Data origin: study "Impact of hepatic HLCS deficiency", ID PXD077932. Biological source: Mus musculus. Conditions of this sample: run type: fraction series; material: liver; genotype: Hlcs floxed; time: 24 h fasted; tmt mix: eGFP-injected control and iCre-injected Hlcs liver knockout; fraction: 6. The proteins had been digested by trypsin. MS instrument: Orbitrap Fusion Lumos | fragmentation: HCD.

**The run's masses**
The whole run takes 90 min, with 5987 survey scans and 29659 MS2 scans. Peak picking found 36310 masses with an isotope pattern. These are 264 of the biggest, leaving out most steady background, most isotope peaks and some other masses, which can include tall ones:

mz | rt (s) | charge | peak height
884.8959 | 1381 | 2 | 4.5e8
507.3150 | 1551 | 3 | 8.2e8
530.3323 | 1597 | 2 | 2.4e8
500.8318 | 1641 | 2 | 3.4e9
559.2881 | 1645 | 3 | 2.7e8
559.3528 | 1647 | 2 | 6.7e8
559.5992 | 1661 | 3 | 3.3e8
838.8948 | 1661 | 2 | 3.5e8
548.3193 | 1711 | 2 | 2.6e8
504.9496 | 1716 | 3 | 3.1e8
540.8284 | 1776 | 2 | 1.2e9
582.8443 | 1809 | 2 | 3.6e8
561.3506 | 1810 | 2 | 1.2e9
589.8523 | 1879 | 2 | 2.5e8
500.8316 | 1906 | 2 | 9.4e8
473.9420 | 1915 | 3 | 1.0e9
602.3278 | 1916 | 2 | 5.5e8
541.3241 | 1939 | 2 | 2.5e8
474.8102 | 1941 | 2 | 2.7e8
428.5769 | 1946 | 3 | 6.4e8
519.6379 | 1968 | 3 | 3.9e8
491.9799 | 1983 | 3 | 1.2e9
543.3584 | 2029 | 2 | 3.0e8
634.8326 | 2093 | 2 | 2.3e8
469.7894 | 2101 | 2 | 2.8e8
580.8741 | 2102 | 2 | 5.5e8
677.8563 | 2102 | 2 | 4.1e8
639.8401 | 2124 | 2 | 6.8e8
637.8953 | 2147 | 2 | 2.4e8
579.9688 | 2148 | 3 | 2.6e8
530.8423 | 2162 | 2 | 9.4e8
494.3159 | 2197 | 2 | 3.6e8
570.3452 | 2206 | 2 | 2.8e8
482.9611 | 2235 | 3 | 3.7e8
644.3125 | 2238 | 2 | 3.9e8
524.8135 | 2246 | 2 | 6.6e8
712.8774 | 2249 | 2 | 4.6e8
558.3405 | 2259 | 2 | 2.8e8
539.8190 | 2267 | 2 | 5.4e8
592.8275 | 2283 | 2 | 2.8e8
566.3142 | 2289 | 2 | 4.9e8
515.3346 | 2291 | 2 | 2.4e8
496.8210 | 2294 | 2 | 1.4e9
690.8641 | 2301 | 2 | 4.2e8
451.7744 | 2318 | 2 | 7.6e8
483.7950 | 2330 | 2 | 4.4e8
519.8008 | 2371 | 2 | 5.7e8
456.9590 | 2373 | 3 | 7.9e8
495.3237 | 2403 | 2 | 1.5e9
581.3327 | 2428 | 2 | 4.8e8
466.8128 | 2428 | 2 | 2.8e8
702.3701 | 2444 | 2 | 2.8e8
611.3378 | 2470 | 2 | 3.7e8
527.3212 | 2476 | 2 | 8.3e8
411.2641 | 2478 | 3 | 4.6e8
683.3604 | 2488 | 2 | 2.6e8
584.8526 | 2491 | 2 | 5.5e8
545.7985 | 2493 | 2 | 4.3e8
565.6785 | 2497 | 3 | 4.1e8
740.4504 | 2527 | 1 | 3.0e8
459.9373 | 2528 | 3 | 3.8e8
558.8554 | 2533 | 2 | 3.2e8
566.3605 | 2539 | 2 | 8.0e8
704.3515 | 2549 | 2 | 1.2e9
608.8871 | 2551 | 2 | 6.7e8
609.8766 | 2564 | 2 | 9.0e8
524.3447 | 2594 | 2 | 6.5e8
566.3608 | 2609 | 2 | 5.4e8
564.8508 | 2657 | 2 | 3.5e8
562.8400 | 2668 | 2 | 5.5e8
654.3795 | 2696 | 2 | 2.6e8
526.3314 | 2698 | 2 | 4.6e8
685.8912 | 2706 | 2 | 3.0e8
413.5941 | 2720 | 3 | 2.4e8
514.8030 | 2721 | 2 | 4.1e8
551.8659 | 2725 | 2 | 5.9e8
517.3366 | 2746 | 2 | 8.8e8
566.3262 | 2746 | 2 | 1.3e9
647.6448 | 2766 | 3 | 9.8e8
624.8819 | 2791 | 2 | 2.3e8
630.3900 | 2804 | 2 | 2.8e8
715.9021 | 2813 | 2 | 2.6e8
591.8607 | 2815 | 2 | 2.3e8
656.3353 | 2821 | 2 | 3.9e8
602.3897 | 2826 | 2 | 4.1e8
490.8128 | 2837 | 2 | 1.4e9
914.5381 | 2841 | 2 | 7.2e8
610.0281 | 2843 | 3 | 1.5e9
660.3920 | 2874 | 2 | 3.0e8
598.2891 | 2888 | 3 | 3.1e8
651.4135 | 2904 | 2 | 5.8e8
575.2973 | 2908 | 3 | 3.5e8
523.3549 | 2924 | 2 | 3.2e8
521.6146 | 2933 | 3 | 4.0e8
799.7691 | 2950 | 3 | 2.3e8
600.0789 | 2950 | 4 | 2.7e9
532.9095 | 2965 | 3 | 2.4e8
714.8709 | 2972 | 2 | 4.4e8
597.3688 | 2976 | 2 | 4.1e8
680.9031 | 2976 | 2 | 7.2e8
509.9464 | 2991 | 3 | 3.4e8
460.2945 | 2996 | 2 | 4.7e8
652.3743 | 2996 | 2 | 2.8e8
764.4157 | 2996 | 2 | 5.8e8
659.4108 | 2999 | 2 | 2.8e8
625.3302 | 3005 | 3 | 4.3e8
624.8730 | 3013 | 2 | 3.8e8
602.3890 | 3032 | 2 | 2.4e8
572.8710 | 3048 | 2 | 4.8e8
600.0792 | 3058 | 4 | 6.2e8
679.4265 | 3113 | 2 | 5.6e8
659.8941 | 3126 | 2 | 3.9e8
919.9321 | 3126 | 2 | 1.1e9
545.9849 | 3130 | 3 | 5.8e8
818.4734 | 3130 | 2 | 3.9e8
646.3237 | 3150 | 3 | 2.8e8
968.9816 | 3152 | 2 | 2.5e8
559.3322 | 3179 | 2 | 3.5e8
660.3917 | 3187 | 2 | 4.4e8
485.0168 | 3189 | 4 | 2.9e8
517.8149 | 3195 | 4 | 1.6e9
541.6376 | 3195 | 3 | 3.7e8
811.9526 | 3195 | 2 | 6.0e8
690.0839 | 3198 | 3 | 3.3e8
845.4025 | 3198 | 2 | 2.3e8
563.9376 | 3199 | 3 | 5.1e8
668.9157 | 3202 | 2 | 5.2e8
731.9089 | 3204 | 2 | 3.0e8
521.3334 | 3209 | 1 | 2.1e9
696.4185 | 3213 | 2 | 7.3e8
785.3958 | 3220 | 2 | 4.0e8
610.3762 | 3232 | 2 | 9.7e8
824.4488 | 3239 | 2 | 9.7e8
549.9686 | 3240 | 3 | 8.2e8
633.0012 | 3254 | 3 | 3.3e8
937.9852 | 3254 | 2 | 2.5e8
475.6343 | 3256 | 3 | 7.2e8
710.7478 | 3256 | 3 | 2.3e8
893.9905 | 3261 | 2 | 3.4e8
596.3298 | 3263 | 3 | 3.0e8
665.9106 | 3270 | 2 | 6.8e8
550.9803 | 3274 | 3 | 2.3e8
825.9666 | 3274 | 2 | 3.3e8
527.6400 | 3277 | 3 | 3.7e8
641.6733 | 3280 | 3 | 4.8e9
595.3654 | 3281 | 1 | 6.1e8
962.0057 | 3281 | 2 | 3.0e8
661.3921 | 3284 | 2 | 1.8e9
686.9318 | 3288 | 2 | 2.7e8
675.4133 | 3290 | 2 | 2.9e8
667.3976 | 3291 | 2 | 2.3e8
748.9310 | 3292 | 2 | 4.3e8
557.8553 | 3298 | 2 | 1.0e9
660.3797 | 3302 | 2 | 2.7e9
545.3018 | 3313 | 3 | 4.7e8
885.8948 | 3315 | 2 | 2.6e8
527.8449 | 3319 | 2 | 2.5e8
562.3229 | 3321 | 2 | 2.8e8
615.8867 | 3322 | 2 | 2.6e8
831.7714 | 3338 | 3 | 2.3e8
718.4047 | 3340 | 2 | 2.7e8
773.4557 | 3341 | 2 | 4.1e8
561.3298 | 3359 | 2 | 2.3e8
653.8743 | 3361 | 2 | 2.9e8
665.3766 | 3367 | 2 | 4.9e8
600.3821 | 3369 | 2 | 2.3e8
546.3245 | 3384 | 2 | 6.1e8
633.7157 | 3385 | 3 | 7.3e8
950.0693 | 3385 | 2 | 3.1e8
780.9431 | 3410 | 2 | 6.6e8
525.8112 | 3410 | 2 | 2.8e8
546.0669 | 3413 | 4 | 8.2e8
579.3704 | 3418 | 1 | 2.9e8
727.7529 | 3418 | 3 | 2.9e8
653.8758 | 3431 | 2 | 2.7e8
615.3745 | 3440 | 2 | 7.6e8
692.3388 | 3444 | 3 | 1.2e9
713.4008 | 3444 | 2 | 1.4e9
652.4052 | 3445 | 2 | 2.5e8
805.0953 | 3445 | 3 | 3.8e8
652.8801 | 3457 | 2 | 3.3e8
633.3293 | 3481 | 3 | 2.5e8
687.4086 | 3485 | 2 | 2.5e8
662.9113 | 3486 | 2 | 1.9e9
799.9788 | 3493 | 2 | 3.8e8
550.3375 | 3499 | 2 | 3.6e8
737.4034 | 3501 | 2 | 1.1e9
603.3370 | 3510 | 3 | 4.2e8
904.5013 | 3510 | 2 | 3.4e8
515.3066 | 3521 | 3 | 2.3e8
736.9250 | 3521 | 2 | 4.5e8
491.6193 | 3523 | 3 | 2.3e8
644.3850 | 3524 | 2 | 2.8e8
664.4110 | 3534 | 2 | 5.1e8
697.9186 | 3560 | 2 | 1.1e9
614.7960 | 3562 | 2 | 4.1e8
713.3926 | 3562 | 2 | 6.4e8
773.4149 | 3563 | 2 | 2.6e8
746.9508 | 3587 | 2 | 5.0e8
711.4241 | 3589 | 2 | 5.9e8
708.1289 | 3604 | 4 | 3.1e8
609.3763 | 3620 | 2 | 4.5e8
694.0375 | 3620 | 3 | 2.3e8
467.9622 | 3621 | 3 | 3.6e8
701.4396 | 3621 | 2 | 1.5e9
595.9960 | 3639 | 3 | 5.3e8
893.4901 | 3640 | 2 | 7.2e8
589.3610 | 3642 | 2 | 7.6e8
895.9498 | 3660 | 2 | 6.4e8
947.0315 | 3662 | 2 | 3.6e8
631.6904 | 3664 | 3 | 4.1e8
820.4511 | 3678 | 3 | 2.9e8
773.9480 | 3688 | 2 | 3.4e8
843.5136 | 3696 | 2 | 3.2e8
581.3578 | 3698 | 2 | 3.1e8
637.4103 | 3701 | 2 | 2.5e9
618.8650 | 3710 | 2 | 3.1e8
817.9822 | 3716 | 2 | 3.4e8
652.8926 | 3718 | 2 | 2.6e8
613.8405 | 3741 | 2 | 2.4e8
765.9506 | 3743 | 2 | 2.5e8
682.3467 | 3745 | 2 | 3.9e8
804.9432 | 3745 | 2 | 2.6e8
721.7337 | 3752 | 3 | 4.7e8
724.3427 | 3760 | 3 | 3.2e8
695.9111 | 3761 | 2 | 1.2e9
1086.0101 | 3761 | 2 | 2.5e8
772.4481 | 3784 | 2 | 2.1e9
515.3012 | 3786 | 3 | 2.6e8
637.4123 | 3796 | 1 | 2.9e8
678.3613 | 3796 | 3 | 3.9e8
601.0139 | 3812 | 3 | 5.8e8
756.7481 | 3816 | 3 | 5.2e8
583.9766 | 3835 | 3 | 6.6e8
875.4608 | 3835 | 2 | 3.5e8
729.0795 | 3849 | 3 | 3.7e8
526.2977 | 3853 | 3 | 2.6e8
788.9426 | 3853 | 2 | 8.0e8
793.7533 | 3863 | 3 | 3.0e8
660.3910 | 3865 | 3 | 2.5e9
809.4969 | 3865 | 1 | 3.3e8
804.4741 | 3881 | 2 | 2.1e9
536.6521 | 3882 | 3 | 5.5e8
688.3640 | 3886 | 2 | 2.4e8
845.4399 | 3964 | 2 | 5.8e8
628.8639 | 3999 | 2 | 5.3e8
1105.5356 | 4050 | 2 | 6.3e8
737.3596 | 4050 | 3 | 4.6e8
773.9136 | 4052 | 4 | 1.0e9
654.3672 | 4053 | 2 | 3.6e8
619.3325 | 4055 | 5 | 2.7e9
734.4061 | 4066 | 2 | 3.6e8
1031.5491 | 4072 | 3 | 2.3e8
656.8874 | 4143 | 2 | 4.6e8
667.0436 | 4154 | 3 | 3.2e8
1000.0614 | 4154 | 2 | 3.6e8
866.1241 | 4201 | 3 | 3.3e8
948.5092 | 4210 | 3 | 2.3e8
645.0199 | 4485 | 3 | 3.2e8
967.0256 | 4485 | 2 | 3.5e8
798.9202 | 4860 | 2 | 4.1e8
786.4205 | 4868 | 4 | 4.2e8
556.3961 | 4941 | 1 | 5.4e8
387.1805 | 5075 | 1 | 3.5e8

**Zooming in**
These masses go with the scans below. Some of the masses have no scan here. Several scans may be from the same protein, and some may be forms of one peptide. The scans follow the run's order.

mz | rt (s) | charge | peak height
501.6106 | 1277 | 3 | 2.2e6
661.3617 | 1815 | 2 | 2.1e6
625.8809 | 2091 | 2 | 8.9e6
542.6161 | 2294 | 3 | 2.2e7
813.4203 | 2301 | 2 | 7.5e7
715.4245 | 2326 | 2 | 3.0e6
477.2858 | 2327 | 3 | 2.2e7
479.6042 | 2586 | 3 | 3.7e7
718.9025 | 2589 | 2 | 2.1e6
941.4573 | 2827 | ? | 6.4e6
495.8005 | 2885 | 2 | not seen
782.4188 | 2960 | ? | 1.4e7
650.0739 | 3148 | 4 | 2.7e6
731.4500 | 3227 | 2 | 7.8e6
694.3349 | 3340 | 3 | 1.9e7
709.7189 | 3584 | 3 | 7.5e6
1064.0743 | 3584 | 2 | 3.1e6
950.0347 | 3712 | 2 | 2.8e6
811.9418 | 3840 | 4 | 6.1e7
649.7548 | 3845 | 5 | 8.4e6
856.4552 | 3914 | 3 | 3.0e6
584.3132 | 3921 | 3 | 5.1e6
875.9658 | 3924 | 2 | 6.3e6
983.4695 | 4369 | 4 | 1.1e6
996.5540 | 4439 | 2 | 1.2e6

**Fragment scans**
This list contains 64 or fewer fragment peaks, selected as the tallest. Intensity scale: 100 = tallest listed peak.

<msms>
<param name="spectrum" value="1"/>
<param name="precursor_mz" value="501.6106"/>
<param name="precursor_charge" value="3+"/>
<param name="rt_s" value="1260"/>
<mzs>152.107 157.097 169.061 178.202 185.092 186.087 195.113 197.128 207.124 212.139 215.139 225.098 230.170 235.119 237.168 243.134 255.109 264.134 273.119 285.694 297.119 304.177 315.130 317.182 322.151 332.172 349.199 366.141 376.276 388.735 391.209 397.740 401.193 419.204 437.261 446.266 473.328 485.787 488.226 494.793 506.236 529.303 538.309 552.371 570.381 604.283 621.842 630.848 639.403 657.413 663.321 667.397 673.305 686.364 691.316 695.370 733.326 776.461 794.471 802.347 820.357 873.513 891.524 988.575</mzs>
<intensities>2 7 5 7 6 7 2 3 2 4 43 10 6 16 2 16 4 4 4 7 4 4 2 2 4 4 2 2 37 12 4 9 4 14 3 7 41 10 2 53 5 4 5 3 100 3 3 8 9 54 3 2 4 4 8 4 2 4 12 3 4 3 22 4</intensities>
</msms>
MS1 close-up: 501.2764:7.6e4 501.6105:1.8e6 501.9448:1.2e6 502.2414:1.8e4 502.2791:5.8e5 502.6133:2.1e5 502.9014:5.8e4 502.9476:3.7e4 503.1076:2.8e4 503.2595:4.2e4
Peptide candidates:
1. LEGQSPPHSPPK[+229.1629] (prob. 0.99)
Peak assignments:
- 570.381: y3
- 657.413: y4
- 494.793: y7 2+
- 215.139: a2
- 473.328: y2
- 376.276: y1
- 891.524: y6
- 235.119: internal PH
- 243.134: b2
- 419.204: internal SPPH
- 794.471: y5
- 388.735: y5-H2O 2+
- 225.098: internal HS
- 485.787: y7-H2O 2+
- 397.740: y5 2+
- 639.403: y4-H2O
- 630.848: y10 2+
- 285.694: y3 2+
- 446.266: y6 2+
- 157.097: internal SP-CO
- 186.087: internal GQ
- 230.170: tag ion
- 185.092: internal SP
- 538.309: y8 2+
- 988.575: y7
- 255.109: internal GQS-H2O
- 529.303: y8-H2O 2+
- 695.370: y11 2+
- 776.461: y5-H2O
- 322.151: internal PHS
- 686.364: y11-H2O 2+
- 297.119: internal EGQ-H2O
- 273.119: internal GQS
- 332.172: internal PPH
- 552.371: y3-H2O
- 437.261: y6-H2O 2+
- 873.513: y6-H2O
- 621.842: y10-H2O 2+
- 237.168: y2 2+
- 195.113: internal PP
- 207.124: internal PH-CO
- 315.130: internal EGQ

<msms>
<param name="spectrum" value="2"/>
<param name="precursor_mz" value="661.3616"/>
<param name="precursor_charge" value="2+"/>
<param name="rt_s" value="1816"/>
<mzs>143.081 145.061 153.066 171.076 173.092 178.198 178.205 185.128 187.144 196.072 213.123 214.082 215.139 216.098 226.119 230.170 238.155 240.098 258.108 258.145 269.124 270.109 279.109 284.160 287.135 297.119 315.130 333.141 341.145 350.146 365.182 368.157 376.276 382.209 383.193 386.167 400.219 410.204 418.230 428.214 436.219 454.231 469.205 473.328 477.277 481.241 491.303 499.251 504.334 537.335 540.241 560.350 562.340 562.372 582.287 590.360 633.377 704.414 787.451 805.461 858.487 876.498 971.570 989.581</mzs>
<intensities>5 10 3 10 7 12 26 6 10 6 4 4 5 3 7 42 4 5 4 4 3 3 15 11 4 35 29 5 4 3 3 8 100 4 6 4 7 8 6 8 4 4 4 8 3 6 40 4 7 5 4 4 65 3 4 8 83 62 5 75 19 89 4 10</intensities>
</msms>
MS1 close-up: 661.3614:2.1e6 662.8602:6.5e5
Peptide candidates:
1. GSSTIATAAADK[+229.1629] (prob. 0.99)
Peak assignments:
- 376.276: y1
- 876.498: y7
- 633.377: y4
- 805.461: y6
- 562.340: y3
- 704.414: y5
- 230.170: tag ion
- 491.303: y2
- 315.130: b4-H2O
- 858.487: y7-H2O
- 989.581: y8
- 145.061: b2
- 187.144: internal TI-CO
- 428.214: b5-H2O
- 173.092: internal AT
- 185.128: internal IA
- 215.139: internal TI
- 143.081: internal AA
- 333.141: b4
- 787.451: y6-H2O
- 214.082: b3-H2O
- 499.251: b6-H2O
- 258.108: internal AAD
- 971.570: y8-H2O

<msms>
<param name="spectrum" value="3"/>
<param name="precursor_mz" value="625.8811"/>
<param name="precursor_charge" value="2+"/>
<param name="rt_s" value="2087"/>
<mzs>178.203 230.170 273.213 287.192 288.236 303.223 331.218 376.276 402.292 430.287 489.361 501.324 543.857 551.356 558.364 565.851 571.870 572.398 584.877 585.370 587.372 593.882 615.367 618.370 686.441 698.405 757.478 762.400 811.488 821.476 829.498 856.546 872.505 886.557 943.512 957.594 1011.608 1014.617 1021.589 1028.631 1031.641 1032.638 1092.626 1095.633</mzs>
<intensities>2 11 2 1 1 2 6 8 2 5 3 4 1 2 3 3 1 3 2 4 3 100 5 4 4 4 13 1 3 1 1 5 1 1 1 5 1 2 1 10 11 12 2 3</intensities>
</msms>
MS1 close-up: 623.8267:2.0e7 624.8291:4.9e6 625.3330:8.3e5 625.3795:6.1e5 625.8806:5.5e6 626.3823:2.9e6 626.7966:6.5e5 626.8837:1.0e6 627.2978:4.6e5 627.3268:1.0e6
Peptide candidates:
1. [+229.1629]-TVANM[+15.9949]IK[+229.1629] (prob. 0.90)
Peak assignments:
- 593.882: parent-CH4SO 2+
- 757.478: y5-CH4SO
- 230.170: tag ion
- 376.276: y1
- 331.218: b1
- 856.546: y6-CH4SO
- 615.367: b4
- 430.287: b2
- 501.324: b3
- 686.441: y4-CH4SO
- 698.405: b5-CH4SO
- 811.488: b6-CH4SO
- 572.398: y3-CH4SO
- 489.361: y2
- 587.372: a4
- 402.292: a2
- 303.223: a1
- 821.476: y5
- 762.400: b5

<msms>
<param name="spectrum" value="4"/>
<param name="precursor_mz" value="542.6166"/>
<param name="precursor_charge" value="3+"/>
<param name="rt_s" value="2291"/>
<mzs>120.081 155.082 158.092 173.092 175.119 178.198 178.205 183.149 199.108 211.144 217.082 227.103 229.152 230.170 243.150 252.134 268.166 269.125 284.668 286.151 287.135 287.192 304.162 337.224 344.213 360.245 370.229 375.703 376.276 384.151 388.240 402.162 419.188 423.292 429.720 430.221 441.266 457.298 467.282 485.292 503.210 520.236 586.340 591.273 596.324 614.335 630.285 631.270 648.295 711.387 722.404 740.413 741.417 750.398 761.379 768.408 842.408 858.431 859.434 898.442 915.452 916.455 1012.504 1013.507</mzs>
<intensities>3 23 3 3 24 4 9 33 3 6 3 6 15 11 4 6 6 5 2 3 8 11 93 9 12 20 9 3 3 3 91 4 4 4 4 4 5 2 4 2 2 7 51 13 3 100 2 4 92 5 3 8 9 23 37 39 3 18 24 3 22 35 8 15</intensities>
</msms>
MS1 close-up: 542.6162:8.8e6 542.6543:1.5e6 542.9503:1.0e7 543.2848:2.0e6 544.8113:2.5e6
Peptide candidates:
1. [+229.1629]-GTPEPGPLGATDER (prob. 0.99)
Peak assignments:
- 614.335: b4
- 304.162: y2
- 648.295: y6
- 388.240: b2
- 586.340: a4
- 768.408: b6
- 761.379: y7
- 183.149: internal PL-CO
- 175.119: y1
- 750.398: b6-H2O
- 155.082: internal PG
- 915.452: y9
- 360.245: a2
- 858.431: y8
- 591.273: y5
- 287.192: b1
- 230.170: tag ion
- 370.229: b2-H2O
- 740.413: a6
- 287.135: y2-NH3
- 1012.504: y10
- 520.236: y4
- 252.134: internal PGP
- 227.103: internal PE
- 211.144: internal PL
- 268.166: internal GPL
- 711.387: b5
- 419.188: y3
- 402.162: y3-NH3
- 467.282: b3-H2O
- 429.720: y8 2+
- 631.270: y6-NH3
- 217.082: internal TD
- 173.092: internal AT
- 158.092: y1-NH3
- 596.324: b4-H2O
- 199.108: internal TP
- 286.151: y2-H2O
- 503.210: y4-NH3
- 457.298: a3
- 630.285: y6-H2O
- 485.292: b3

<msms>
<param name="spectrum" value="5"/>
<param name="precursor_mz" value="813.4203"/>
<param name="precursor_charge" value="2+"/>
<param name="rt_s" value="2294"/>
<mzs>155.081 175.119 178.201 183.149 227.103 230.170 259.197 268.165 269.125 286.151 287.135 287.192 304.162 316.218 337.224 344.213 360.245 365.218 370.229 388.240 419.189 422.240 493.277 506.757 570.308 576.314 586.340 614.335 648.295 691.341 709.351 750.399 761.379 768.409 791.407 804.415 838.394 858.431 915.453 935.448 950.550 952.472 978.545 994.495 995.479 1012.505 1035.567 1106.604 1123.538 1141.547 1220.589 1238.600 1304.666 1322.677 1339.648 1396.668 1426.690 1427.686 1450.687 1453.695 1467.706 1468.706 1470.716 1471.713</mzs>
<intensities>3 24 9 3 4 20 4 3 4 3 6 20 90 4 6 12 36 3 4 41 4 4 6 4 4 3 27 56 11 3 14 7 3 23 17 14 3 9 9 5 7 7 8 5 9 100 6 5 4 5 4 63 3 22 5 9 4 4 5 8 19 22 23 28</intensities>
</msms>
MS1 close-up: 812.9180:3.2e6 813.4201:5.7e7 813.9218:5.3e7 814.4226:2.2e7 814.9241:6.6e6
The same neutral mass as scan 4, in a different charge state and at about the same time. Recurring here: scan 4's y1, y2, y3, y6, y7, y8, y9 and y10.
Peptide candidates:
1. [+229.1629]-GTPEPGPLGATDER (prob. 0.99)
Peak assignments:
- 1012.505: y10
- 304.162: y2
- 1238.600: y12
- 614.335: b4
- 388.240: b2
- 360.245: a2
- 586.340: a4
- 175.119: y1
- 768.409: b6
- 1322.677: b12
- 287.192: b1
- 230.170: tag ion
- 804.415: parent-H2O 2+
- 648.295: y6
- 915.453: y9
- 858.431: y8
- 995.479: y10-NH3
- 978.545: b8
- 950.550: a8
- 750.399: b6-H2O
- 1035.567: b9
- 493.277: internal PGPLGA
- 287.135: y2-NH3
- 1106.604: b10
- 1141.547: y11
- 1339.648: y13
- 994.495: y10-H2O
- 1123.538: y11-H2O
- 422.240: internal PGPLG
- 259.197: a1
- 419.189: y3
- 227.103: internal PE
- 370.229: b2-H2O
- 1220.589: y12-H2O
- 506.757: y10 2+
- 155.081: internal PG
- 1304.666: b12-H2O
- 365.218: internal PGPL
- 268.165: internal GPL
- 761.379: y7
- 286.151: y2-H2O

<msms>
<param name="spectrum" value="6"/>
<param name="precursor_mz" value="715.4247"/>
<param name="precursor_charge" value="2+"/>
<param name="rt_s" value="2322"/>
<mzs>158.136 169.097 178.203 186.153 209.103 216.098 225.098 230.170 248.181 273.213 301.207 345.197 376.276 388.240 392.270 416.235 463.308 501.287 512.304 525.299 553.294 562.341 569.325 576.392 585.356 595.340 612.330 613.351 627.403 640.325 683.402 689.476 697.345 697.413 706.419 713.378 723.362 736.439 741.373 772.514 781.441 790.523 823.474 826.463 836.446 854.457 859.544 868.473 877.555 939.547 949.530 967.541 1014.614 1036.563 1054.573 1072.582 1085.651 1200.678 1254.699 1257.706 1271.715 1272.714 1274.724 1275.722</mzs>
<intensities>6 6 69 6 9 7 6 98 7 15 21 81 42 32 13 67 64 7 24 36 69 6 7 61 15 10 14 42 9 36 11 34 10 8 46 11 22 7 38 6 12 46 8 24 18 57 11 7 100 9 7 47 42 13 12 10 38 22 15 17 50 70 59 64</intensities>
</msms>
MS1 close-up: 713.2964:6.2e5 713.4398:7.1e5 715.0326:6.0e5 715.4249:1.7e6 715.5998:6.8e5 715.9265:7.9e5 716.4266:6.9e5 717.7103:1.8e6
Peptide candidates:
1. [+229.1629]-DAHSTLLSK[+229.1629] (prob. 0.99)
Peak assignments:
- 877.555: y6
- 230.170: tag ion
- 345.197: b1
- 553.294: b3
- 416.235: b2
- 463.308: y2
- 576.392: y3
- 854.457: b6
- 967.541: b7
- 790.523: y5
- 706.419: parent-H2O 2+
- 376.276: y1
- 1014.614: y7
- 741.373: b5
- 1085.651: y8
- 525.299: a3
- 640.325: b4
- 689.476: y4
- 388.240: a2
- 826.463: a6
- 723.362: b5-H2O
- 836.446: b6-H2O
- 612.330: a4
- 1036.563: b8-H2O
- 1054.573: b8
- 859.544: y6-H2O
- 713.378: a5
- 209.103: internal AH
- 939.547: a7
- 949.530: b7-H2O
- 225.098: internal HS
- 772.514: y5-H2O

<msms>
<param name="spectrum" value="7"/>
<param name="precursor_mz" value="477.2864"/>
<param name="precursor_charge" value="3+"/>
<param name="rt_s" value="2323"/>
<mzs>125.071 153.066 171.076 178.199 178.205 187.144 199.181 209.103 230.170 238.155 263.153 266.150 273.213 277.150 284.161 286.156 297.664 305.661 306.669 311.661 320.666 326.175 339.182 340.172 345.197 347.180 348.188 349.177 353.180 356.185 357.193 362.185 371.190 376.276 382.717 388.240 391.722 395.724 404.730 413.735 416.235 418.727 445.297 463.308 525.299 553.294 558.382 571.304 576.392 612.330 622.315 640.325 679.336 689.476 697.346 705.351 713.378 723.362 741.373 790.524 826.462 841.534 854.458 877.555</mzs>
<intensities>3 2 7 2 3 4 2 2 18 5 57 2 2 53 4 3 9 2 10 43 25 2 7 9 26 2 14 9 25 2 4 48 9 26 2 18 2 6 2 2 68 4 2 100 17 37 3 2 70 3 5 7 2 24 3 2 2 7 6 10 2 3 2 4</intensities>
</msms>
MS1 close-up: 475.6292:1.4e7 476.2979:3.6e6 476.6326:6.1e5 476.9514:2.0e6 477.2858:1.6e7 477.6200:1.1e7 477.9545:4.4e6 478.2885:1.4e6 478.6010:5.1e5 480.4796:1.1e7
The same neutral mass as scan 6, at another charge and at about the same time. The peaks in common include scan 6's b5, b6, y1, y2, y3, y4, y5 and y6.
Peptide candidates:
1. [+229.1629]-DAHSTLLSK[+229.1629] (prob. 0.99)
Peak assignments:
- 463.308: y2
- 576.392: y3
- 416.235: b2
- 277.150: b3 2+
- 362.185: b5-H2O 2+
- 311.661: b4-H2O 2+
- 553.294: b3
- 376.276: y1
- 345.197: b1
- 320.666: b4 2+
- 689.476: y4
- 230.170: tag ion
- 388.240: a2
- 525.299: a3
- 790.524: y5
- 371.190: b5 2+
- 723.362: b5-H2O
- 640.325: b4
- 741.373: b5
- 622.315: b4-H2O
- 877.555: y6
- 418.727: b6-H2O 2+
- 558.382: y3-H2O
- 612.330: a4
- 209.103: internal AH
- 445.297: y2-H2O
- 826.462: a6
- 713.378: a5
- 854.458: b6

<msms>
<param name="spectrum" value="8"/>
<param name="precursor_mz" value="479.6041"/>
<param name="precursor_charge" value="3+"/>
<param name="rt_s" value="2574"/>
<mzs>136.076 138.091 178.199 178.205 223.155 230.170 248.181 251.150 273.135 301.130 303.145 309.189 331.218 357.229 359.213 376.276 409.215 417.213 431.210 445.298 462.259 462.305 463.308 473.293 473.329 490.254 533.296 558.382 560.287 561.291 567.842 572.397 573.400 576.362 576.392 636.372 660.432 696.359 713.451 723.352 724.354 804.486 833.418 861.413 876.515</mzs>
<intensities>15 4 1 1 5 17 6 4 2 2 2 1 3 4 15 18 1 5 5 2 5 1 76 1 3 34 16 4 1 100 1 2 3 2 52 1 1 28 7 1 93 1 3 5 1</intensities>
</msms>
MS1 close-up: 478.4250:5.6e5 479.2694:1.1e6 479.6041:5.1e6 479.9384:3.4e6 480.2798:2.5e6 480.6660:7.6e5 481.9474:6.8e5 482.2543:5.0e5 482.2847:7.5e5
Peptide candidates:
1. [+229.1629]-EMAYHLSK[+229.1629] (prob. 0.99)
Peak assignments:
- 561.291: b3
- 724.354: b4
- 463.308: y2
- 576.392: y3
- 490.254: b2
- 696.359: a4
- 376.276: y1
- 230.170: tag ion
- 533.296: a3
- 359.213: b1
- 136.076: immonium Y
- 713.451: y4
- 462.259: a2
- 861.413: b5
- 223.155: y2-H2O 2+
- 431.210: b5 2+
- 251.150: internal HL
- 357.229: y4 2+
- 558.382: y3-H2O
- 833.418: a5
- 331.218: a1
- 445.298: y2-H2O
- 301.130: internal YH
- 273.135: internal YH-CO
- 876.515: y5

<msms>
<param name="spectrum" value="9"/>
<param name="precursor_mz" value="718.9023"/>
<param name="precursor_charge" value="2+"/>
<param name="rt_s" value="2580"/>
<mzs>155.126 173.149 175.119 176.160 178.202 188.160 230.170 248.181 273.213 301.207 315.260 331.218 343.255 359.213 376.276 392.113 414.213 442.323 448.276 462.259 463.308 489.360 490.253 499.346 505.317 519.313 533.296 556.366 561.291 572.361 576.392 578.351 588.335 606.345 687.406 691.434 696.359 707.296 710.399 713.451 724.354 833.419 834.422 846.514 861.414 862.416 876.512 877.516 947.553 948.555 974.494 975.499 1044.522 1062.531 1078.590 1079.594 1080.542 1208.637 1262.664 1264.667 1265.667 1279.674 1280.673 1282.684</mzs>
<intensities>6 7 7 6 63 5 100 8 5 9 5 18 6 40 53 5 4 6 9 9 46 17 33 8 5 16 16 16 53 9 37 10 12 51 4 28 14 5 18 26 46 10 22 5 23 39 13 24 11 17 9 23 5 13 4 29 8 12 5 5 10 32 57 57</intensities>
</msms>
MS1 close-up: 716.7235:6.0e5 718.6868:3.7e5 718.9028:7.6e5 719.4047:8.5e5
Same neutral mass as scan 8, in a different charge state and at about the same time. The peaks in common include that scan's b3, b4, b5, y1, y2, y3, y4 and y5.
Peptide candidates:
1. [+229.1629]-EMAYHLSK[+229.1629] (prob. 0.99)
Peak assignments:
- 230.170: tag ion
- 561.291: b3
- 376.276: y1
- 463.308: y2
- 724.354: b4
- 359.213: b1
- 576.392: y3
- 490.253: b2
- 713.451: y4
- 861.414: b5
- 331.218: a1
- 533.296: a3
- 696.359: a4
- 876.512: y5
- 947.553: y6
- 833.419: a5
- 462.259: a2
- 974.494: b6
- 1078.590: y7
- 414.213: internal YHL

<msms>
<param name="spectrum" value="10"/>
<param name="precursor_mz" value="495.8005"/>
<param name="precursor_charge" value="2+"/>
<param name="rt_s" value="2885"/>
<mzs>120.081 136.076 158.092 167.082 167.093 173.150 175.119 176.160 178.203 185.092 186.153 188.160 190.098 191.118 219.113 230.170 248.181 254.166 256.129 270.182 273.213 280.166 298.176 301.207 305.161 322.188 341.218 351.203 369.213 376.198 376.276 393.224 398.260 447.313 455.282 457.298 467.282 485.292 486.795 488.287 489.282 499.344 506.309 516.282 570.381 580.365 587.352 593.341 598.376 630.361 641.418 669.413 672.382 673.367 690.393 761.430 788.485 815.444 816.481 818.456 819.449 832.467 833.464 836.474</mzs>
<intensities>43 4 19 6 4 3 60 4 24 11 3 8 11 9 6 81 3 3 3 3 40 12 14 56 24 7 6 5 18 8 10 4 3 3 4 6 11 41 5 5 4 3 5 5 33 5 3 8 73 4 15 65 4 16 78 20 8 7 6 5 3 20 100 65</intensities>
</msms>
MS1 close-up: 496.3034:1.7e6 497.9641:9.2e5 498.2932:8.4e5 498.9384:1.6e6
Peptide candidates:
1. [+229.1629]-APSLAFR (prob. 0.99)
Peak assignments:
- 230.170: tag ion
- 690.393: y6
- 598.376: b4
- 669.413: b5
- 175.119: y1
- 301.207: b1
- 120.081: immonium F
- 485.292: b3
- 273.213: a1
- 570.381: a4
- 305.161: y2-NH3
- 158.092: y1-NH3
- 369.213: internal PSLA
- 673.367: y6-NH3
- 641.418: a5
- 298.176: internal PSL
- 280.166: internal PSL-H2O
- 185.092: internal PS
- 467.282: b3-H2O
- 191.118: internal AF-CO
- 593.341: y5
- 376.198: y3-NH3
- 788.485: a6
- 322.188: y2
- 167.082: internal PS-H2O
- 457.298: a3
- 219.113: internal AF
- 816.481: b6
- 486.795: parent-H2O 2+
- 506.309: y4
- 516.282: internal PSLAF
- 580.365: b4-H2O
- 672.382: y6-H2O
- 393.224: y3
- 489.282: y4-NH3
- 398.260: b2

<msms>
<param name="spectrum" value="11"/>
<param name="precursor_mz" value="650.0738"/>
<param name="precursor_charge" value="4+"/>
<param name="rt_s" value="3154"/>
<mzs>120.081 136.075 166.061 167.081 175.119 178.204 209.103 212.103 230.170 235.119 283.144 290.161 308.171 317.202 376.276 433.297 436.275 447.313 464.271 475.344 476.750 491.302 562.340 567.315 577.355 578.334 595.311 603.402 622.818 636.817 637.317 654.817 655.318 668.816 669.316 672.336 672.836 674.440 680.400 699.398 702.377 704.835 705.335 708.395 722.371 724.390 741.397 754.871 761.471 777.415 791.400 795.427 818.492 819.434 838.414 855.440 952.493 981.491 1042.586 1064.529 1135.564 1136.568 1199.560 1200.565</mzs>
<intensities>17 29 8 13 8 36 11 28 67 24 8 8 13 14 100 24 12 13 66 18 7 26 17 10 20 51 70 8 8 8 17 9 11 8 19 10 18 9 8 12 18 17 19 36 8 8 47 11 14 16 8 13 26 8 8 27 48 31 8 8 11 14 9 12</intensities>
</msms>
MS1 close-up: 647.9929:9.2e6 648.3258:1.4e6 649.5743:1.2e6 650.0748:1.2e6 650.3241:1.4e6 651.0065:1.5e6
Peptide candidates:
1. [+229.1629]-SFMISADM[+15.9949]AHAVHPNYSDK[+229.1629] as its M+2 isotope (prob. 0.98)
Peak assignments:
- 376.276: y1
- 595.311: b3
- 230.170: tag ion
- 464.271: b2
- 578.334: y3
- 952.493: y6
- 741.397: y4
- 708.395: b4
- 981.491: b7
- 136.075: immonium Y
- 212.103: internal PN
- 855.440: y5
- 491.302: y2
- 235.119: internal HP
- 669.316: b10 2+ 13C
- 120.081: immonium F
- 777.415: b5-H2O
- 317.202: b1
- 1136.568: b9-CH4SO 13C
- 308.171: internal HAV
- 795.427: b5
- 436.275: a2
- 1200.565: b9 13C
- 209.103: internal AH
- 1135.564: b9-CH4SO
- 567.315: a3
- 1199.560: b9
- 680.400: a4
- 668.816: b10 2+
- 838.414: y5-NH3
- 1064.529: b8-CH4SO
- 476.750: y6 2+

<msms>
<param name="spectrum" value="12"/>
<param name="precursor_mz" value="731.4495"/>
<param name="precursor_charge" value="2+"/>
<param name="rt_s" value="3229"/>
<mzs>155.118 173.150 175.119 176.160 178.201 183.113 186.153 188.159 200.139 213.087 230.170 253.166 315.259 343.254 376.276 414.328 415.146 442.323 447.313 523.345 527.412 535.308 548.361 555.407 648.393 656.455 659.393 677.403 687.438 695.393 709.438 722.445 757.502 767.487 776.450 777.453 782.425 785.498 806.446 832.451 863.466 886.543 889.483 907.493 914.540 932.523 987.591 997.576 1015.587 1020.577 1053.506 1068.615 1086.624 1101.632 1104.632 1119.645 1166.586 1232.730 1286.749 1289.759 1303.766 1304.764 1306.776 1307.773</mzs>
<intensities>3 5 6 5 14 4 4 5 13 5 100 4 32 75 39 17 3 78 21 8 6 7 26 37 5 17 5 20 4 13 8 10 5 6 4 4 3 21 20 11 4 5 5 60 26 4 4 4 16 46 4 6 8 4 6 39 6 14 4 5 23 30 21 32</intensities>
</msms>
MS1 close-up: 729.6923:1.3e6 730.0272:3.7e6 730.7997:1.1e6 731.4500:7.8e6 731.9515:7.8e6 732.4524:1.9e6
Peptide candidates:
1. [+229.1629]-LVITEETAK[+229.1629] (prob. 0.99)
Peak assignments:
- 230.170: tag ion
- 442.323: b2
- 343.254: b1
- 907.493: y6
- 1020.577: y7
- 376.276: y1
- 1119.645: y8
- 555.407: b3
- 315.259: a1
- 548.361: y3
- 914.540: b6
- 447.313: y2
- 785.498: b5
- 677.403: y4
- 806.446: y5
- 656.455: b4
- 414.328: a2
- 1015.587: b7
- 722.445: parent-H2O 2+
- 1086.624: b8
- 1068.615: b8-H2O
- 527.412: a3
- 767.487: b5-H2O
- 889.483: y6-H2O
- 757.502: a5
- 886.543: a6
- 659.393: y4-H2O
- 987.591: a7
- 997.576: b7-H2O
- 1101.632: y8-H2O

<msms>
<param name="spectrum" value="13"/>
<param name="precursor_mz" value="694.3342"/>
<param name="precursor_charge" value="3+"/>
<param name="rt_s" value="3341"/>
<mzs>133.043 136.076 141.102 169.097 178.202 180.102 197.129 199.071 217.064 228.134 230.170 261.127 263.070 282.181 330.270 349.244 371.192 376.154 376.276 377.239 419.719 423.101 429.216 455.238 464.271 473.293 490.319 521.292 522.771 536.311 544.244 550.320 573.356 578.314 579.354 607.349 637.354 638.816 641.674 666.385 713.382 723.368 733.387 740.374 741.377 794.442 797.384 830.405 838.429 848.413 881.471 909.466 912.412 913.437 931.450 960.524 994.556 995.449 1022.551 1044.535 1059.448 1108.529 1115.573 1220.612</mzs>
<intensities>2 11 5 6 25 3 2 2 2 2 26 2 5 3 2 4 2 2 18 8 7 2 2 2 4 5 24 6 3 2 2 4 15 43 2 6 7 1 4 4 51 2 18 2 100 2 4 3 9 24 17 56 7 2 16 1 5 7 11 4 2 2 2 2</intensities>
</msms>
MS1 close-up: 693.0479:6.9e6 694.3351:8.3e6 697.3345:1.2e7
Peptide candidates:
1. [+229.1629]-FSGGYPALM[+15.9949]DC[+57.0215]M[+15.9949]NK[+229.1629] (prob. 0.99)
Peak assignments:
- 741.377: b5
- 909.466: b7
- 713.382: a5
- 578.314: b4
- 230.170: tag ion
- 848.413: y5-CH4SO
- 490.319: y2
- 376.276: y1
- 733.387: y4-CH4SO
- 881.471: a7
- 573.356: y3-CH4SO
- 1022.551: b8
- 136.076: immonium Y
- 838.429: b6
- 377.239: b1
- 912.412: y5
- 637.354: y3
- 995.449: y6-CH4SO
- 169.097: internal PA
- 521.292: b3
- 473.293: y2-NH3
- 263.070: internal M[+15.9949]D
- 994.556: a8
- 141.102: internal PA-CO
- 550.320: a4
- 797.384: y4
- 464.271: b2
- 349.244: a1
- 282.181: internal PAL
- 1220.612: b10-CH4SO
- 261.127: internal LM[+15.9949]
- 544.244: internal PALM[+15.9949]D
- 423.101: internal M[+15.9949]DC[+57.0215]
- 1108.529: y7-CH4SO
- 429.216: internal PALM[+15.9949]
- 376.154: internal LM[+15.9949]D
- 723.368: b5-H2O
- 1059.448: y6
- 133.043: immonium C(cam)

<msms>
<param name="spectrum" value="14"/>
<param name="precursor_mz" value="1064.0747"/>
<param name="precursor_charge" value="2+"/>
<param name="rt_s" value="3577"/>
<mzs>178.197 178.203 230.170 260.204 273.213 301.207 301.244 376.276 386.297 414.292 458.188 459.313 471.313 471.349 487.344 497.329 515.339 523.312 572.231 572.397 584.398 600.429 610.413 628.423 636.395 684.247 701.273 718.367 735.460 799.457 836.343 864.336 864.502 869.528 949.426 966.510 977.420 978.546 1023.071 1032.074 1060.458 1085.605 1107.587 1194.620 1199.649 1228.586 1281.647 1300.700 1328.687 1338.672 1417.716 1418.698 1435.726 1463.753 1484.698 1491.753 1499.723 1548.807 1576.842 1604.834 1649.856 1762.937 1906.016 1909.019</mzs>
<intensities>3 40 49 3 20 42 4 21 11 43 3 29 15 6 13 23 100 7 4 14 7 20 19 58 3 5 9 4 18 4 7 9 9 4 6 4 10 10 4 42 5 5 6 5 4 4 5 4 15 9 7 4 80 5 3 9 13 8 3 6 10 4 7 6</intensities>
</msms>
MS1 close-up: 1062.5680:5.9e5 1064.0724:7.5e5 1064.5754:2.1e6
Peptide candidates:
1. [+229.1629]-ALTLPGSSENEYIM[+15.9949]K[+229.1629] (prob. 0.99)
Peak assignments:
- 515.339: b3
- 1435.726: y11-CH4SO
- 628.423: b4
- 230.170: tag ion
- 414.292: b2
- 1032.074: parent-CH4SO 2+
- 301.207: b1
- 459.313: y2-CH4SO
- 497.329: b3-H2O
- 376.276: y1
- 273.213: a1
- 600.429: a4
- 610.413: b4-H2O
- 735.460: y4-CH4SO
- 1328.687: b11
- 572.397: y3-CH4SO
- 1499.723: y11
- 487.344: a3
- 386.297: a2
- 978.546: y6-CH4SO
- 1649.856: y13-CH4SO
- 1338.672: y10-CH4SO
- 1491.753: b12
- 864.502: y5-CH4SO
- 1548.807: y12-CH4SO
- 523.312: y2
- 1604.834: b13
- 1107.587: y7-CH4SO
- 1281.647: y9-CH4SO
- 1463.753: a12
- 1085.605: b9
- 1194.620: y8-CH4SO
- 799.457: y4
- 869.528: b7
- 572.231: internal PGSSEN
- 1199.649: b10
- 1762.937: y14-CH4SO
- 1300.700: a11
- 1576.842: a13
- 458.188: internal PGSSE
- 636.395: y3

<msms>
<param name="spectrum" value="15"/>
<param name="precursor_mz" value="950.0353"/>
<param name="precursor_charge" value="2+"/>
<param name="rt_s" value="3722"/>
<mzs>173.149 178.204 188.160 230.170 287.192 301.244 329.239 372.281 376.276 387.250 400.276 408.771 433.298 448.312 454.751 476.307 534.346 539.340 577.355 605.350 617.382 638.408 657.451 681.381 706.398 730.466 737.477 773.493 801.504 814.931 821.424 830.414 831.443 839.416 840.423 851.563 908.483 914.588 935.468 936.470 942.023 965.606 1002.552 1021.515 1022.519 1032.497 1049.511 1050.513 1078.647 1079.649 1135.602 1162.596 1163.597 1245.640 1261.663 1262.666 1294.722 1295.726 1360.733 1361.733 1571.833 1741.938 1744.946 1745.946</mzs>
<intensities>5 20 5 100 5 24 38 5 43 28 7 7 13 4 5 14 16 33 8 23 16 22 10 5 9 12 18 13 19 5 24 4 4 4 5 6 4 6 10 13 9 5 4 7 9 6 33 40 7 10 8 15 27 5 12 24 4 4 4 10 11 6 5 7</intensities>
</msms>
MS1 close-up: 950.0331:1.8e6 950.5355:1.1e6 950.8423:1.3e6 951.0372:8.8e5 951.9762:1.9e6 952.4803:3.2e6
Peptide candidates:
1. [+229.1629]-VFETDNNIVVYK[+229.1629] (prob. 0.99)
Peak assignments:
- 230.170: tag ion
- 376.276: y1
- 1050.513: b7 13C
- 329.239: b1
- 539.340: y2
- 1049.511: b7
- 301.244: a1
- 821.424: b5
- 605.350: b3
- 638.408: y3
- 737.477: y4
- 1162.596: b8
- 476.307: b2
- 1261.663: b9
- 935.468: b6
- 706.398: b4
- 1022.519: a7 13C
- 577.355: a3
- 1078.647: y7
- 1021.515: a7
- 1360.733: b10
- 1295.726: y9 13C
- 448.312: a2
- 1294.722: y9

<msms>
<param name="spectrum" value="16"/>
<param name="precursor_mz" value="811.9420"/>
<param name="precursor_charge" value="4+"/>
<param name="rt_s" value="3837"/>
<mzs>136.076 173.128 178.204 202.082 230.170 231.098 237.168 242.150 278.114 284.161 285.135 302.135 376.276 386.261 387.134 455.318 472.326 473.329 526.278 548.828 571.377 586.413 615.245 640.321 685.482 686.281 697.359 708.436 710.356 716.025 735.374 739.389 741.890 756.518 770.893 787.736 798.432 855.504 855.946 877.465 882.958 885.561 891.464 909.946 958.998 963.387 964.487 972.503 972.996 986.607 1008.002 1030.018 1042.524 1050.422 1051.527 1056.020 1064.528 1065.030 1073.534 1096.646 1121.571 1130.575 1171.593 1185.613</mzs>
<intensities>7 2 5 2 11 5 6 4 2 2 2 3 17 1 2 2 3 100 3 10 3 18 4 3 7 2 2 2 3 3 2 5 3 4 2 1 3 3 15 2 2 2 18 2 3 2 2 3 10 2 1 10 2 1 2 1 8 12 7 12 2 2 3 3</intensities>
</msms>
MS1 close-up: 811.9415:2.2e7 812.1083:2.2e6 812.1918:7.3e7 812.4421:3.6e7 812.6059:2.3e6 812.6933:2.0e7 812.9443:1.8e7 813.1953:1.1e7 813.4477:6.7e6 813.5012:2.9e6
Peptide candidates:
1. IQFHNVK[+229.1629]PEC[+57.0215]LDAYNSLTEAVLPK[+229.1629] (prob. 0.99)
Peak assignments:
- 473.329: y2
- 891.464: b13 2+
- 586.413: y3
- 376.276: y1
- 855.946: b12 2+
- 1065.030: b16-NH3 2+
- 1096.646: b7
- 230.170: tag ion
- 972.996: b14 2+
- 548.828: b7 2+
- 1030.018: b15 2+
- 1064.528: b16-H2O 2+
- 685.482: y4
- 1073.534: b16 2+
- 136.076: immonium Y
- 237.168: y2 2+
- 739.389: b6
- 231.098: internal TE
- 615.245: internal PEC[+57.0215]LD
- 242.150: b2
- 756.518: y5
- 302.135: internal TEA
- 571.377: internal NVK[+229.1629]
- 640.321: b5
- 716.025: b16 3+
- 526.278: b4
- 798.432: b11 2+
- 741.890: b10 2+
- 1171.593: b18-H2O 2+
- 1121.571: b17-NH3 2+
- 882.958: b13-NH3 2+
- 387.134: internal PEC[+57.0215]
- 686.281: internal PEC[+57.0215]LDA
- 285.135: internal FH
- 278.114: internal YN
- 202.082: internal NS
- 708.436: internal HNVK[+229.1629]
- 885.561: y6
- 986.607: y7
- 964.487: b14-NH3 2+
- 455.318: y2-H2O

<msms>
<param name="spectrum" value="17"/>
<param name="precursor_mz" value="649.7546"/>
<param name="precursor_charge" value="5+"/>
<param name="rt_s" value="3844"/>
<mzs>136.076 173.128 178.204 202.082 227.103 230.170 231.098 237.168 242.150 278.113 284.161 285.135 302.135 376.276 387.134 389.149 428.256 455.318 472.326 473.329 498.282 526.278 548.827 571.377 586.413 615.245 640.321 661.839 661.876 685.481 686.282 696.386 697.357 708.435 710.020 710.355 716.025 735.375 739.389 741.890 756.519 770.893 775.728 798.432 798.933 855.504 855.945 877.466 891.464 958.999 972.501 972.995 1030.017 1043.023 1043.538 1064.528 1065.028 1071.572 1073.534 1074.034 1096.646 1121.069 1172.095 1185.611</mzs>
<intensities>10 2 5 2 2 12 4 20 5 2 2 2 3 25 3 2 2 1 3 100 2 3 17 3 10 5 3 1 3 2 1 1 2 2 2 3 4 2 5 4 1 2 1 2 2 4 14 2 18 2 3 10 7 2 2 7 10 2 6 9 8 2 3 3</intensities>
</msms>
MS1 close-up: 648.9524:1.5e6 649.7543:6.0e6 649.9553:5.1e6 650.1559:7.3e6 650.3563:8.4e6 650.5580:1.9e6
The same neutral mass as scan 16, at another charge and at about the same time. Shared peaks include that scan's b16 2+, b16 3+, y1, y2, y2 2+, y3, y4 and y5.
Peptide candidates:
1. IQFHNVK[+229.1629]PEC[+57.0215]LDAYNSLTEAVLPK[+229.1629] (prob. 0.99)
Peak assignments:
- 473.329: y2
- 376.276: y1
- 237.168: y2 2+
- 891.464: b13 2+
- 548.827: b7 2+
- 855.945: b12 2+
- 230.170: tag ion
- 136.076: immonium Y
- 586.413: y3
- 972.995: b14 2+
- 1065.028: b16-NH3 2+
- 1074.034: b16 2+ 13C
- 1096.646: b7
- 1064.528: b16-H2O 2+
- 1030.017: b15 2+
- 1073.534: b16 2+
- 615.245: internal PEC[+57.0215]LD
- 242.150: b2
- 739.389: b6
- 231.098: internal TE
- 741.890: b10 2+
- 716.025: b16 3+
- 302.135: internal TEA
- 661.876: b9 2+
- 640.321: b5
- 571.377: internal NVK[+229.1629]
- 387.134: internal PEC[+57.0215]
- 526.278: b4
- 1172.095: b18-NH3 2+
- 685.481: y4
- 798.933: b11 2+ 13C
- 202.082: internal NS
- 1121.069: b17-H2O 2+
- 798.432: b11 2+
- 708.435: internal HNVK[+229.1629]
- 285.135: internal FH
- 389.149: internal C[+57.0215]LD
- 498.282: a4
- 227.103: internal PE
- 278.113: internal YN
- 756.519: y5
- 686.282: internal PEC[+57.0215]LDA
- 455.318: y2-H2O

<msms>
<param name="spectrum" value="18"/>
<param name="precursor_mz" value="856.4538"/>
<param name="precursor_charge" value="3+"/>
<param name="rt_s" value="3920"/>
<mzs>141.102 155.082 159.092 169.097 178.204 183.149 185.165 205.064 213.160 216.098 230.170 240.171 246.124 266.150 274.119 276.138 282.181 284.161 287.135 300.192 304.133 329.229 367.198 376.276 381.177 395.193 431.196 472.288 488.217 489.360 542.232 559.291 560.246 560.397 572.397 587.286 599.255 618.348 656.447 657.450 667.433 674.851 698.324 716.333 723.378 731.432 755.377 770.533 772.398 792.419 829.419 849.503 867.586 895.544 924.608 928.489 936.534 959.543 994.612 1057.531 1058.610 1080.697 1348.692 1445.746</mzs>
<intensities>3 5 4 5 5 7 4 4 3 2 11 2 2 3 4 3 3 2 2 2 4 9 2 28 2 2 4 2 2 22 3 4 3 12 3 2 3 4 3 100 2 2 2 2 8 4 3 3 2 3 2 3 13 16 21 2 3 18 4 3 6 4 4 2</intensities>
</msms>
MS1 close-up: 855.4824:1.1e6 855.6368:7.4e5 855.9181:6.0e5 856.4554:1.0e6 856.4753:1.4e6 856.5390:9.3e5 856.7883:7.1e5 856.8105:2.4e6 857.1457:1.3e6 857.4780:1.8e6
Peptide candidates:
1. [+229.1629]-IM[+15.9949]QLLDVPPGEESGGYM[+15.9949]IK[+229.1629] (prob. 0.90)
Peak assignments:
- 376.276: y1
- 489.360: y2
- 959.543: b6
- 895.544: b6-CH4SO
- 230.170: tag ion
- 723.378: y12-CH4SO 2+
- 1058.610: b7
- 618.348: b3
- 731.432: b4
- 994.612: b7-CH4SO
- 1348.692: y11-CH4SO
- 936.534: y7-CH4SO
- 755.377: y12 2+
- 572.397: y3-CH4SO
- 849.503: y6-CH4SO
- 1445.746: y12-CH4SO
- 667.433: b4-CH4SO
- 381.177: internal PPGE

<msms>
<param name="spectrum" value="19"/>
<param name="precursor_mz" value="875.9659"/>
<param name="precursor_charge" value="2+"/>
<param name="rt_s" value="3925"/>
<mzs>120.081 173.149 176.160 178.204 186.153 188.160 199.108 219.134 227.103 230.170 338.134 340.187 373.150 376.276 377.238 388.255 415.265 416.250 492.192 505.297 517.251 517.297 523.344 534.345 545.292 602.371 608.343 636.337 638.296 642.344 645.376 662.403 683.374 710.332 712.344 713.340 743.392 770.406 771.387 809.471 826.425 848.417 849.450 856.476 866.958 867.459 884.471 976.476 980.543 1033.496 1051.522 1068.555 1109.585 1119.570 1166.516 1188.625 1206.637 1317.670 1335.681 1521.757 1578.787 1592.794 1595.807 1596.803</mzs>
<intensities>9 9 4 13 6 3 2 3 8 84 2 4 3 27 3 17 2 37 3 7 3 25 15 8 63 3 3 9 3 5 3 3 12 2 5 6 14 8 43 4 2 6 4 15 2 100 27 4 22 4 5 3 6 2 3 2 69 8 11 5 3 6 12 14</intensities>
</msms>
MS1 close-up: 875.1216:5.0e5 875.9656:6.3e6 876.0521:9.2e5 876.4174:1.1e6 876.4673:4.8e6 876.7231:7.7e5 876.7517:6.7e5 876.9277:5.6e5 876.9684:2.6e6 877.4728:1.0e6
Peptide candidates:
1. [+229.1629]-WEPELPSC[+57.0215]FK[+229.1629] (prob. 0.99)
Peak assignments:
- 867.459: y5
- 230.170: tag ion
- 1206.637: y8
- 545.292: b2
- 771.387: b4
- 416.250: b1
- 884.471: b5
- 376.276: y1
- 517.297: a2
- 980.543: y6
- 388.255: a1
- 523.344: y2
- 856.476: a5
- 743.392: a4
- 683.374: y3
- 1335.681: y9
- 120.081: immonium F
- 227.103: internal EP
- 1317.670: y9-H2O
- 770.406: y4
- 1109.585: y7
- 642.344: b3
- 849.450: y5-H2O
- 340.187: internal PEL
- 1068.555: b7
- 492.192: internal PSC[+57.0215]F
- 866.958: parent-H2O 2+
- 199.108: internal EP-CO
- 1188.625: y8-H2O

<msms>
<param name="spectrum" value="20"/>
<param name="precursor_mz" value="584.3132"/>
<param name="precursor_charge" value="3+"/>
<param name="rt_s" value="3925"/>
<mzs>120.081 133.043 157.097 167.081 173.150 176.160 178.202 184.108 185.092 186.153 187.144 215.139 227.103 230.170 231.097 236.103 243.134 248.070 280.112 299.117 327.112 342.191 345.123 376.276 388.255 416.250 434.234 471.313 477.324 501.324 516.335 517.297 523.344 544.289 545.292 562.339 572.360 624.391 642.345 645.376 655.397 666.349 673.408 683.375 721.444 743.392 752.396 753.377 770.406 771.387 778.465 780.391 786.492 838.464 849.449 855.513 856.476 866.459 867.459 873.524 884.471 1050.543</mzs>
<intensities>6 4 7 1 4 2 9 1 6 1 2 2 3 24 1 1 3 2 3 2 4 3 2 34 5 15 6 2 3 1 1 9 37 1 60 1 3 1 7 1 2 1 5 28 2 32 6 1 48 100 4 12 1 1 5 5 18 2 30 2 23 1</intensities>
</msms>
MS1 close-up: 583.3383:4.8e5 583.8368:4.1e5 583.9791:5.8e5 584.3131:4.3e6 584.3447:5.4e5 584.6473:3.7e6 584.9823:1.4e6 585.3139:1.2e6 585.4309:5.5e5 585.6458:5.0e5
The same neutral mass as scan 19, at another charge and at about the same time. The peaks in common include scan 19's b3, b4, b5, y1, y2, y3, y4 and y5.
Peptide candidates:
1. [+229.1629]-WEPELPSC[+57.0215]FK[+229.1629] (prob. 0.99)
Peak assignments:
- 771.387: b4
- 545.292: b2
- 770.406: y4
- 523.344: y2
- 376.276: y1
- 743.392: a4
- 867.459: y5
- 683.375: y3
- 230.170: tag ion
- 884.471: b5
- 856.476: a5
- 416.250: b1
- 517.297: a2
- 642.345: b3
- 157.097: internal PS-CO
- 434.234: y5 2+
- 120.081: immonium F
- 185.092: internal PS
- 752.396: y4-H2O
- 388.255: a1
- 849.449: y5-H2O
- 327.112: internal PSC[+57.0215]-H2O
- 133.043: immonium C(cam)
- 227.103: internal EP
- 243.134: internal EL
- 342.191: y3 2+
- 345.123: internal PSC[+57.0215]
- 866.459: b5-H2O
- 248.070: internal SC[+57.0215]
- 215.139: internal EL-CO
- 167.081: internal PS-H2O
- 666.349: y3-NH3
- 1050.543: b7-H2O
- 753.377: b4-H2O

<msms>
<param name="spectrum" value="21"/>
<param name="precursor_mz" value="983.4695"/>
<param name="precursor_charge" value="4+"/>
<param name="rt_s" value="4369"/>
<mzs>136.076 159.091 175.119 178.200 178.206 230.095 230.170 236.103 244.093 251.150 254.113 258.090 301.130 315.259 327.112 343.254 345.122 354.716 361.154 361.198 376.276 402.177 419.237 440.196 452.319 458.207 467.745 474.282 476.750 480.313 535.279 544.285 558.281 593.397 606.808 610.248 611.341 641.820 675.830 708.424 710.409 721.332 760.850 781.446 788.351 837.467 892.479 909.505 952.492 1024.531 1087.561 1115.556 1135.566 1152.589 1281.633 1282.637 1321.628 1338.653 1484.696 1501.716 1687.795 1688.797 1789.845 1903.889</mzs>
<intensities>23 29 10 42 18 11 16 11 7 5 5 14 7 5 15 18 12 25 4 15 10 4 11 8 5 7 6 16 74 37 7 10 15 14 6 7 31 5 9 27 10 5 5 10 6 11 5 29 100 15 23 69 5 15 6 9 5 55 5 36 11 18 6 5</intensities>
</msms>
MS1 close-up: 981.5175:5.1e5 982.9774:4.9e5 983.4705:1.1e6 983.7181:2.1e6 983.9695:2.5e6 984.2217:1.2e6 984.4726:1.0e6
Peptide candidates:
1. [+229.1629]-LHLDEDYPC[+57.0215]SLVGNWNTWYGEQDQAVHLWR (prob. 0.99)
Peak assignments:
- 952.492: b6
- 476.750: b6 2+
- 1115.556: b7
- 1338.653: y11
- 480.313: b2
- 1501.716: y12
- 611.341: y4
- 909.505: y7
- 159.091: immonium W
- 708.424: b4
- 354.716: b4 2+
- 136.076: immonium Y
- 1087.561: a7
- 1688.797: y13 13C
- 343.254: b1
- 474.282: y3
- 230.170: tag ion
- 361.198: y2
- 1024.531: y8
- 327.112: internal PC[+57.0215]S-H2O
- 1152.589: y9
- 558.281: b7 2+
- 258.090: internal PC[+57.0215]
- 593.397: b3
- 345.122: internal PC[+57.0215]S
- 419.237: b5 2+
- 230.095: internal PC[+57.0215]-CO
- 1687.795: y13
- 837.467: b5
- 175.119: y1
- 781.446: y6
- 710.409: y5
- 1282.637: y10 13C
- 458.207: internal PC[+57.0215]SL
- 301.130: internal NW
- 244.093: internal QD
- 1281.633: y10
- 467.745: b6-H2O 2+
- 606.808: b8 2+
- 315.259: a1
- 251.150: internal HL
- 892.479: y7-NH3
- 1321.628: y11-NH3
- 1484.696: y12-NH3
- 452.319: a2
- 1135.566: y9-NH3
- 721.332: b10-H2O 2+
- 361.154: internal C[+57.0215]SL
- 402.177: internal WNT

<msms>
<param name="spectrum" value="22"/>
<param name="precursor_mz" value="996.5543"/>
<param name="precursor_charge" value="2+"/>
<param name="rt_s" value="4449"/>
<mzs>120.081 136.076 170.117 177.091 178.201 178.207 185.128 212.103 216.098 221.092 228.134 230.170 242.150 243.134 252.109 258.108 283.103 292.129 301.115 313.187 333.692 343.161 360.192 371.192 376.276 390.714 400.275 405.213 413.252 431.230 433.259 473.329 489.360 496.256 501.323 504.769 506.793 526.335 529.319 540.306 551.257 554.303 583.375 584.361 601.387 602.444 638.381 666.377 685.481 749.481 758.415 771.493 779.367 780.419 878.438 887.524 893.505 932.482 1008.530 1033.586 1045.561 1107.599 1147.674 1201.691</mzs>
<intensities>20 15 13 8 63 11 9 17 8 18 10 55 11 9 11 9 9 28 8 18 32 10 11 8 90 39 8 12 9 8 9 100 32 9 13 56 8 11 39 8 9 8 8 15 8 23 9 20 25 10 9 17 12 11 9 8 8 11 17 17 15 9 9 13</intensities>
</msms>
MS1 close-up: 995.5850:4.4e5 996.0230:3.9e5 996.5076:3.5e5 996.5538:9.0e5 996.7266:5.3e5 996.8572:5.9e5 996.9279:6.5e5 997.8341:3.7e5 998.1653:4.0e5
Peptide candidates:
1. YGALALQEIFDGIQPK[+229.1629] (prob. 0.99)
Peak assignments:
- 473.329: y2
- 376.276: y1
- 230.170: tag ion
- 292.129: b3
- 120.081: immonium F
- 313.187: internal ALQ
- 221.092: b2
- 771.493: y5
- 1033.586: y7
- 584.361: y3-NH3
- 136.076: immonium Y
- 405.213: b4
- 242.150: internal GAL
- 601.387: y3
- 583.375: y3-H2O
- 371.192: internal LQE

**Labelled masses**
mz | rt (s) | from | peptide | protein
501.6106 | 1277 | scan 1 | LEGQSPPHSPPK[+229.1629] | Ecsit
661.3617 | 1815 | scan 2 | GSSTIATAAADK[+229.1629] | Cse1l
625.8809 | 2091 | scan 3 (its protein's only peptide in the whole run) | [+229.1629]-TVANM[+15.9949]IK[+229.1629] | Skp1 (rests on one peptide)
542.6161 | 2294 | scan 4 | [+229.1629]-GTPEPGPLGATDER | Dnpep
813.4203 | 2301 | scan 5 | [+229.1629]-GTPEPGPLGATDER | Dnpep
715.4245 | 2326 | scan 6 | [+229.1629]-DAHSTLLSK[+229.1629] | Nipsnap1
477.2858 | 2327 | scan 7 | [+229.1629]-DAHSTLLSK[+229.1629] | Nipsnap1
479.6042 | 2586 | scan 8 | [+229.1629]-EMAYHLSK[+229.1629] | Hsd11b1
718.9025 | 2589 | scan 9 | [+229.1629]-EMAYHLSK[+229.1629] | Hsd11b1
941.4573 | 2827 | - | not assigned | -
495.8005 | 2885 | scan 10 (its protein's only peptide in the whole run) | [+229.1629]-APSLAFR | Tlcd2 (rests on one peptide)
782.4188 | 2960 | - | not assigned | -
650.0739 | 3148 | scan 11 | [+229.1629]-SFMISADM[+15.9949]AHAVHPNYSDK[+229.1629] as its M+2 isotope | Dnpep
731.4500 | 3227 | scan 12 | [+229.1629]-LVITEETAK[+229.1629] | Farsb
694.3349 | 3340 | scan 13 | [+229.1629]-FSGGYPALM[+15.9949]DC[+57.0215]M[+15.9949]NK[+229.1629] | Nipsnap1
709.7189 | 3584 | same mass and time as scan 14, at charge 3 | [+229.1629]-ALTLPGSSENEYIM[+15.9949]K[+229.1629] | Cse1l
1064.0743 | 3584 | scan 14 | [+229.1629]-ALTLPGSSENEYIM[+15.9949]K[+229.1629] | Cse1l
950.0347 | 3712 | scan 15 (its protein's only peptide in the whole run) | [+229.1629]-VFETDNNIVVYK[+229.1629] | Pts (rests on one peptide)
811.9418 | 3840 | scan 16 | IQFHNVK[+229.1629]PEC[+57.0215]LDAYNSLTEAVLPK[+229.1629] | Nipsnap1
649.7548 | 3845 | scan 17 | IQFHNVK[+229.1629]PEC[+57.0215]LDAYNSLTEAVLPK[+229.1629] | Nipsnap1
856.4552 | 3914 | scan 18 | [+229.1629]-IM[+15.9949]QLLDVPPGEESGGYM[+15.9949]IK[+229.1629] | Farsb
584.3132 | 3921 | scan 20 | [+229.1629]-WEPELPSC[+57.0215]FK[+229.1629] | Cr1l
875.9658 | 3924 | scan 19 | [+229.1629]-WEPELPSC[+57.0215]FK[+229.1629] | Cr1l
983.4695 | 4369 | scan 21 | [+229.1629]-LHLDEDYPC[+57.0215]SLVGNWNTWYGEQDQAVHLWR | Nipsnap1
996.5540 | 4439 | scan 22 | YGALALQEIFDGIQPK[+229.1629] | Cse1l

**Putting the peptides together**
- Scans 2, 14 and 22: 3 peptides of Exportin-2 (Cse1l, Q9ERK4). These scans cover residues 560-574, 715-726 and 801-816 of its 971 residues.
- Scans 4, 5 and 11: 2 peptides of Aspartyl aminopeptidase (Dnpep, Q9Z2W0). These scans cover residues 200-213 and 338-356 of its 473 residues.
- Scans 6, 7, 13, 16, 17 and 21: 4 peptides of Protein NipSnap homolog 1 (Nipsnap1, O55125). These scans cover residues 57-65 and 74-141 of its 284 residues.
- Scans 12 and 18: 2 peptides of Phenylalanine--tRNA ligase beta subunit (Farsb, Q9WUA2). These scans cover residues 108-116 and 518-536 of its 589 residues.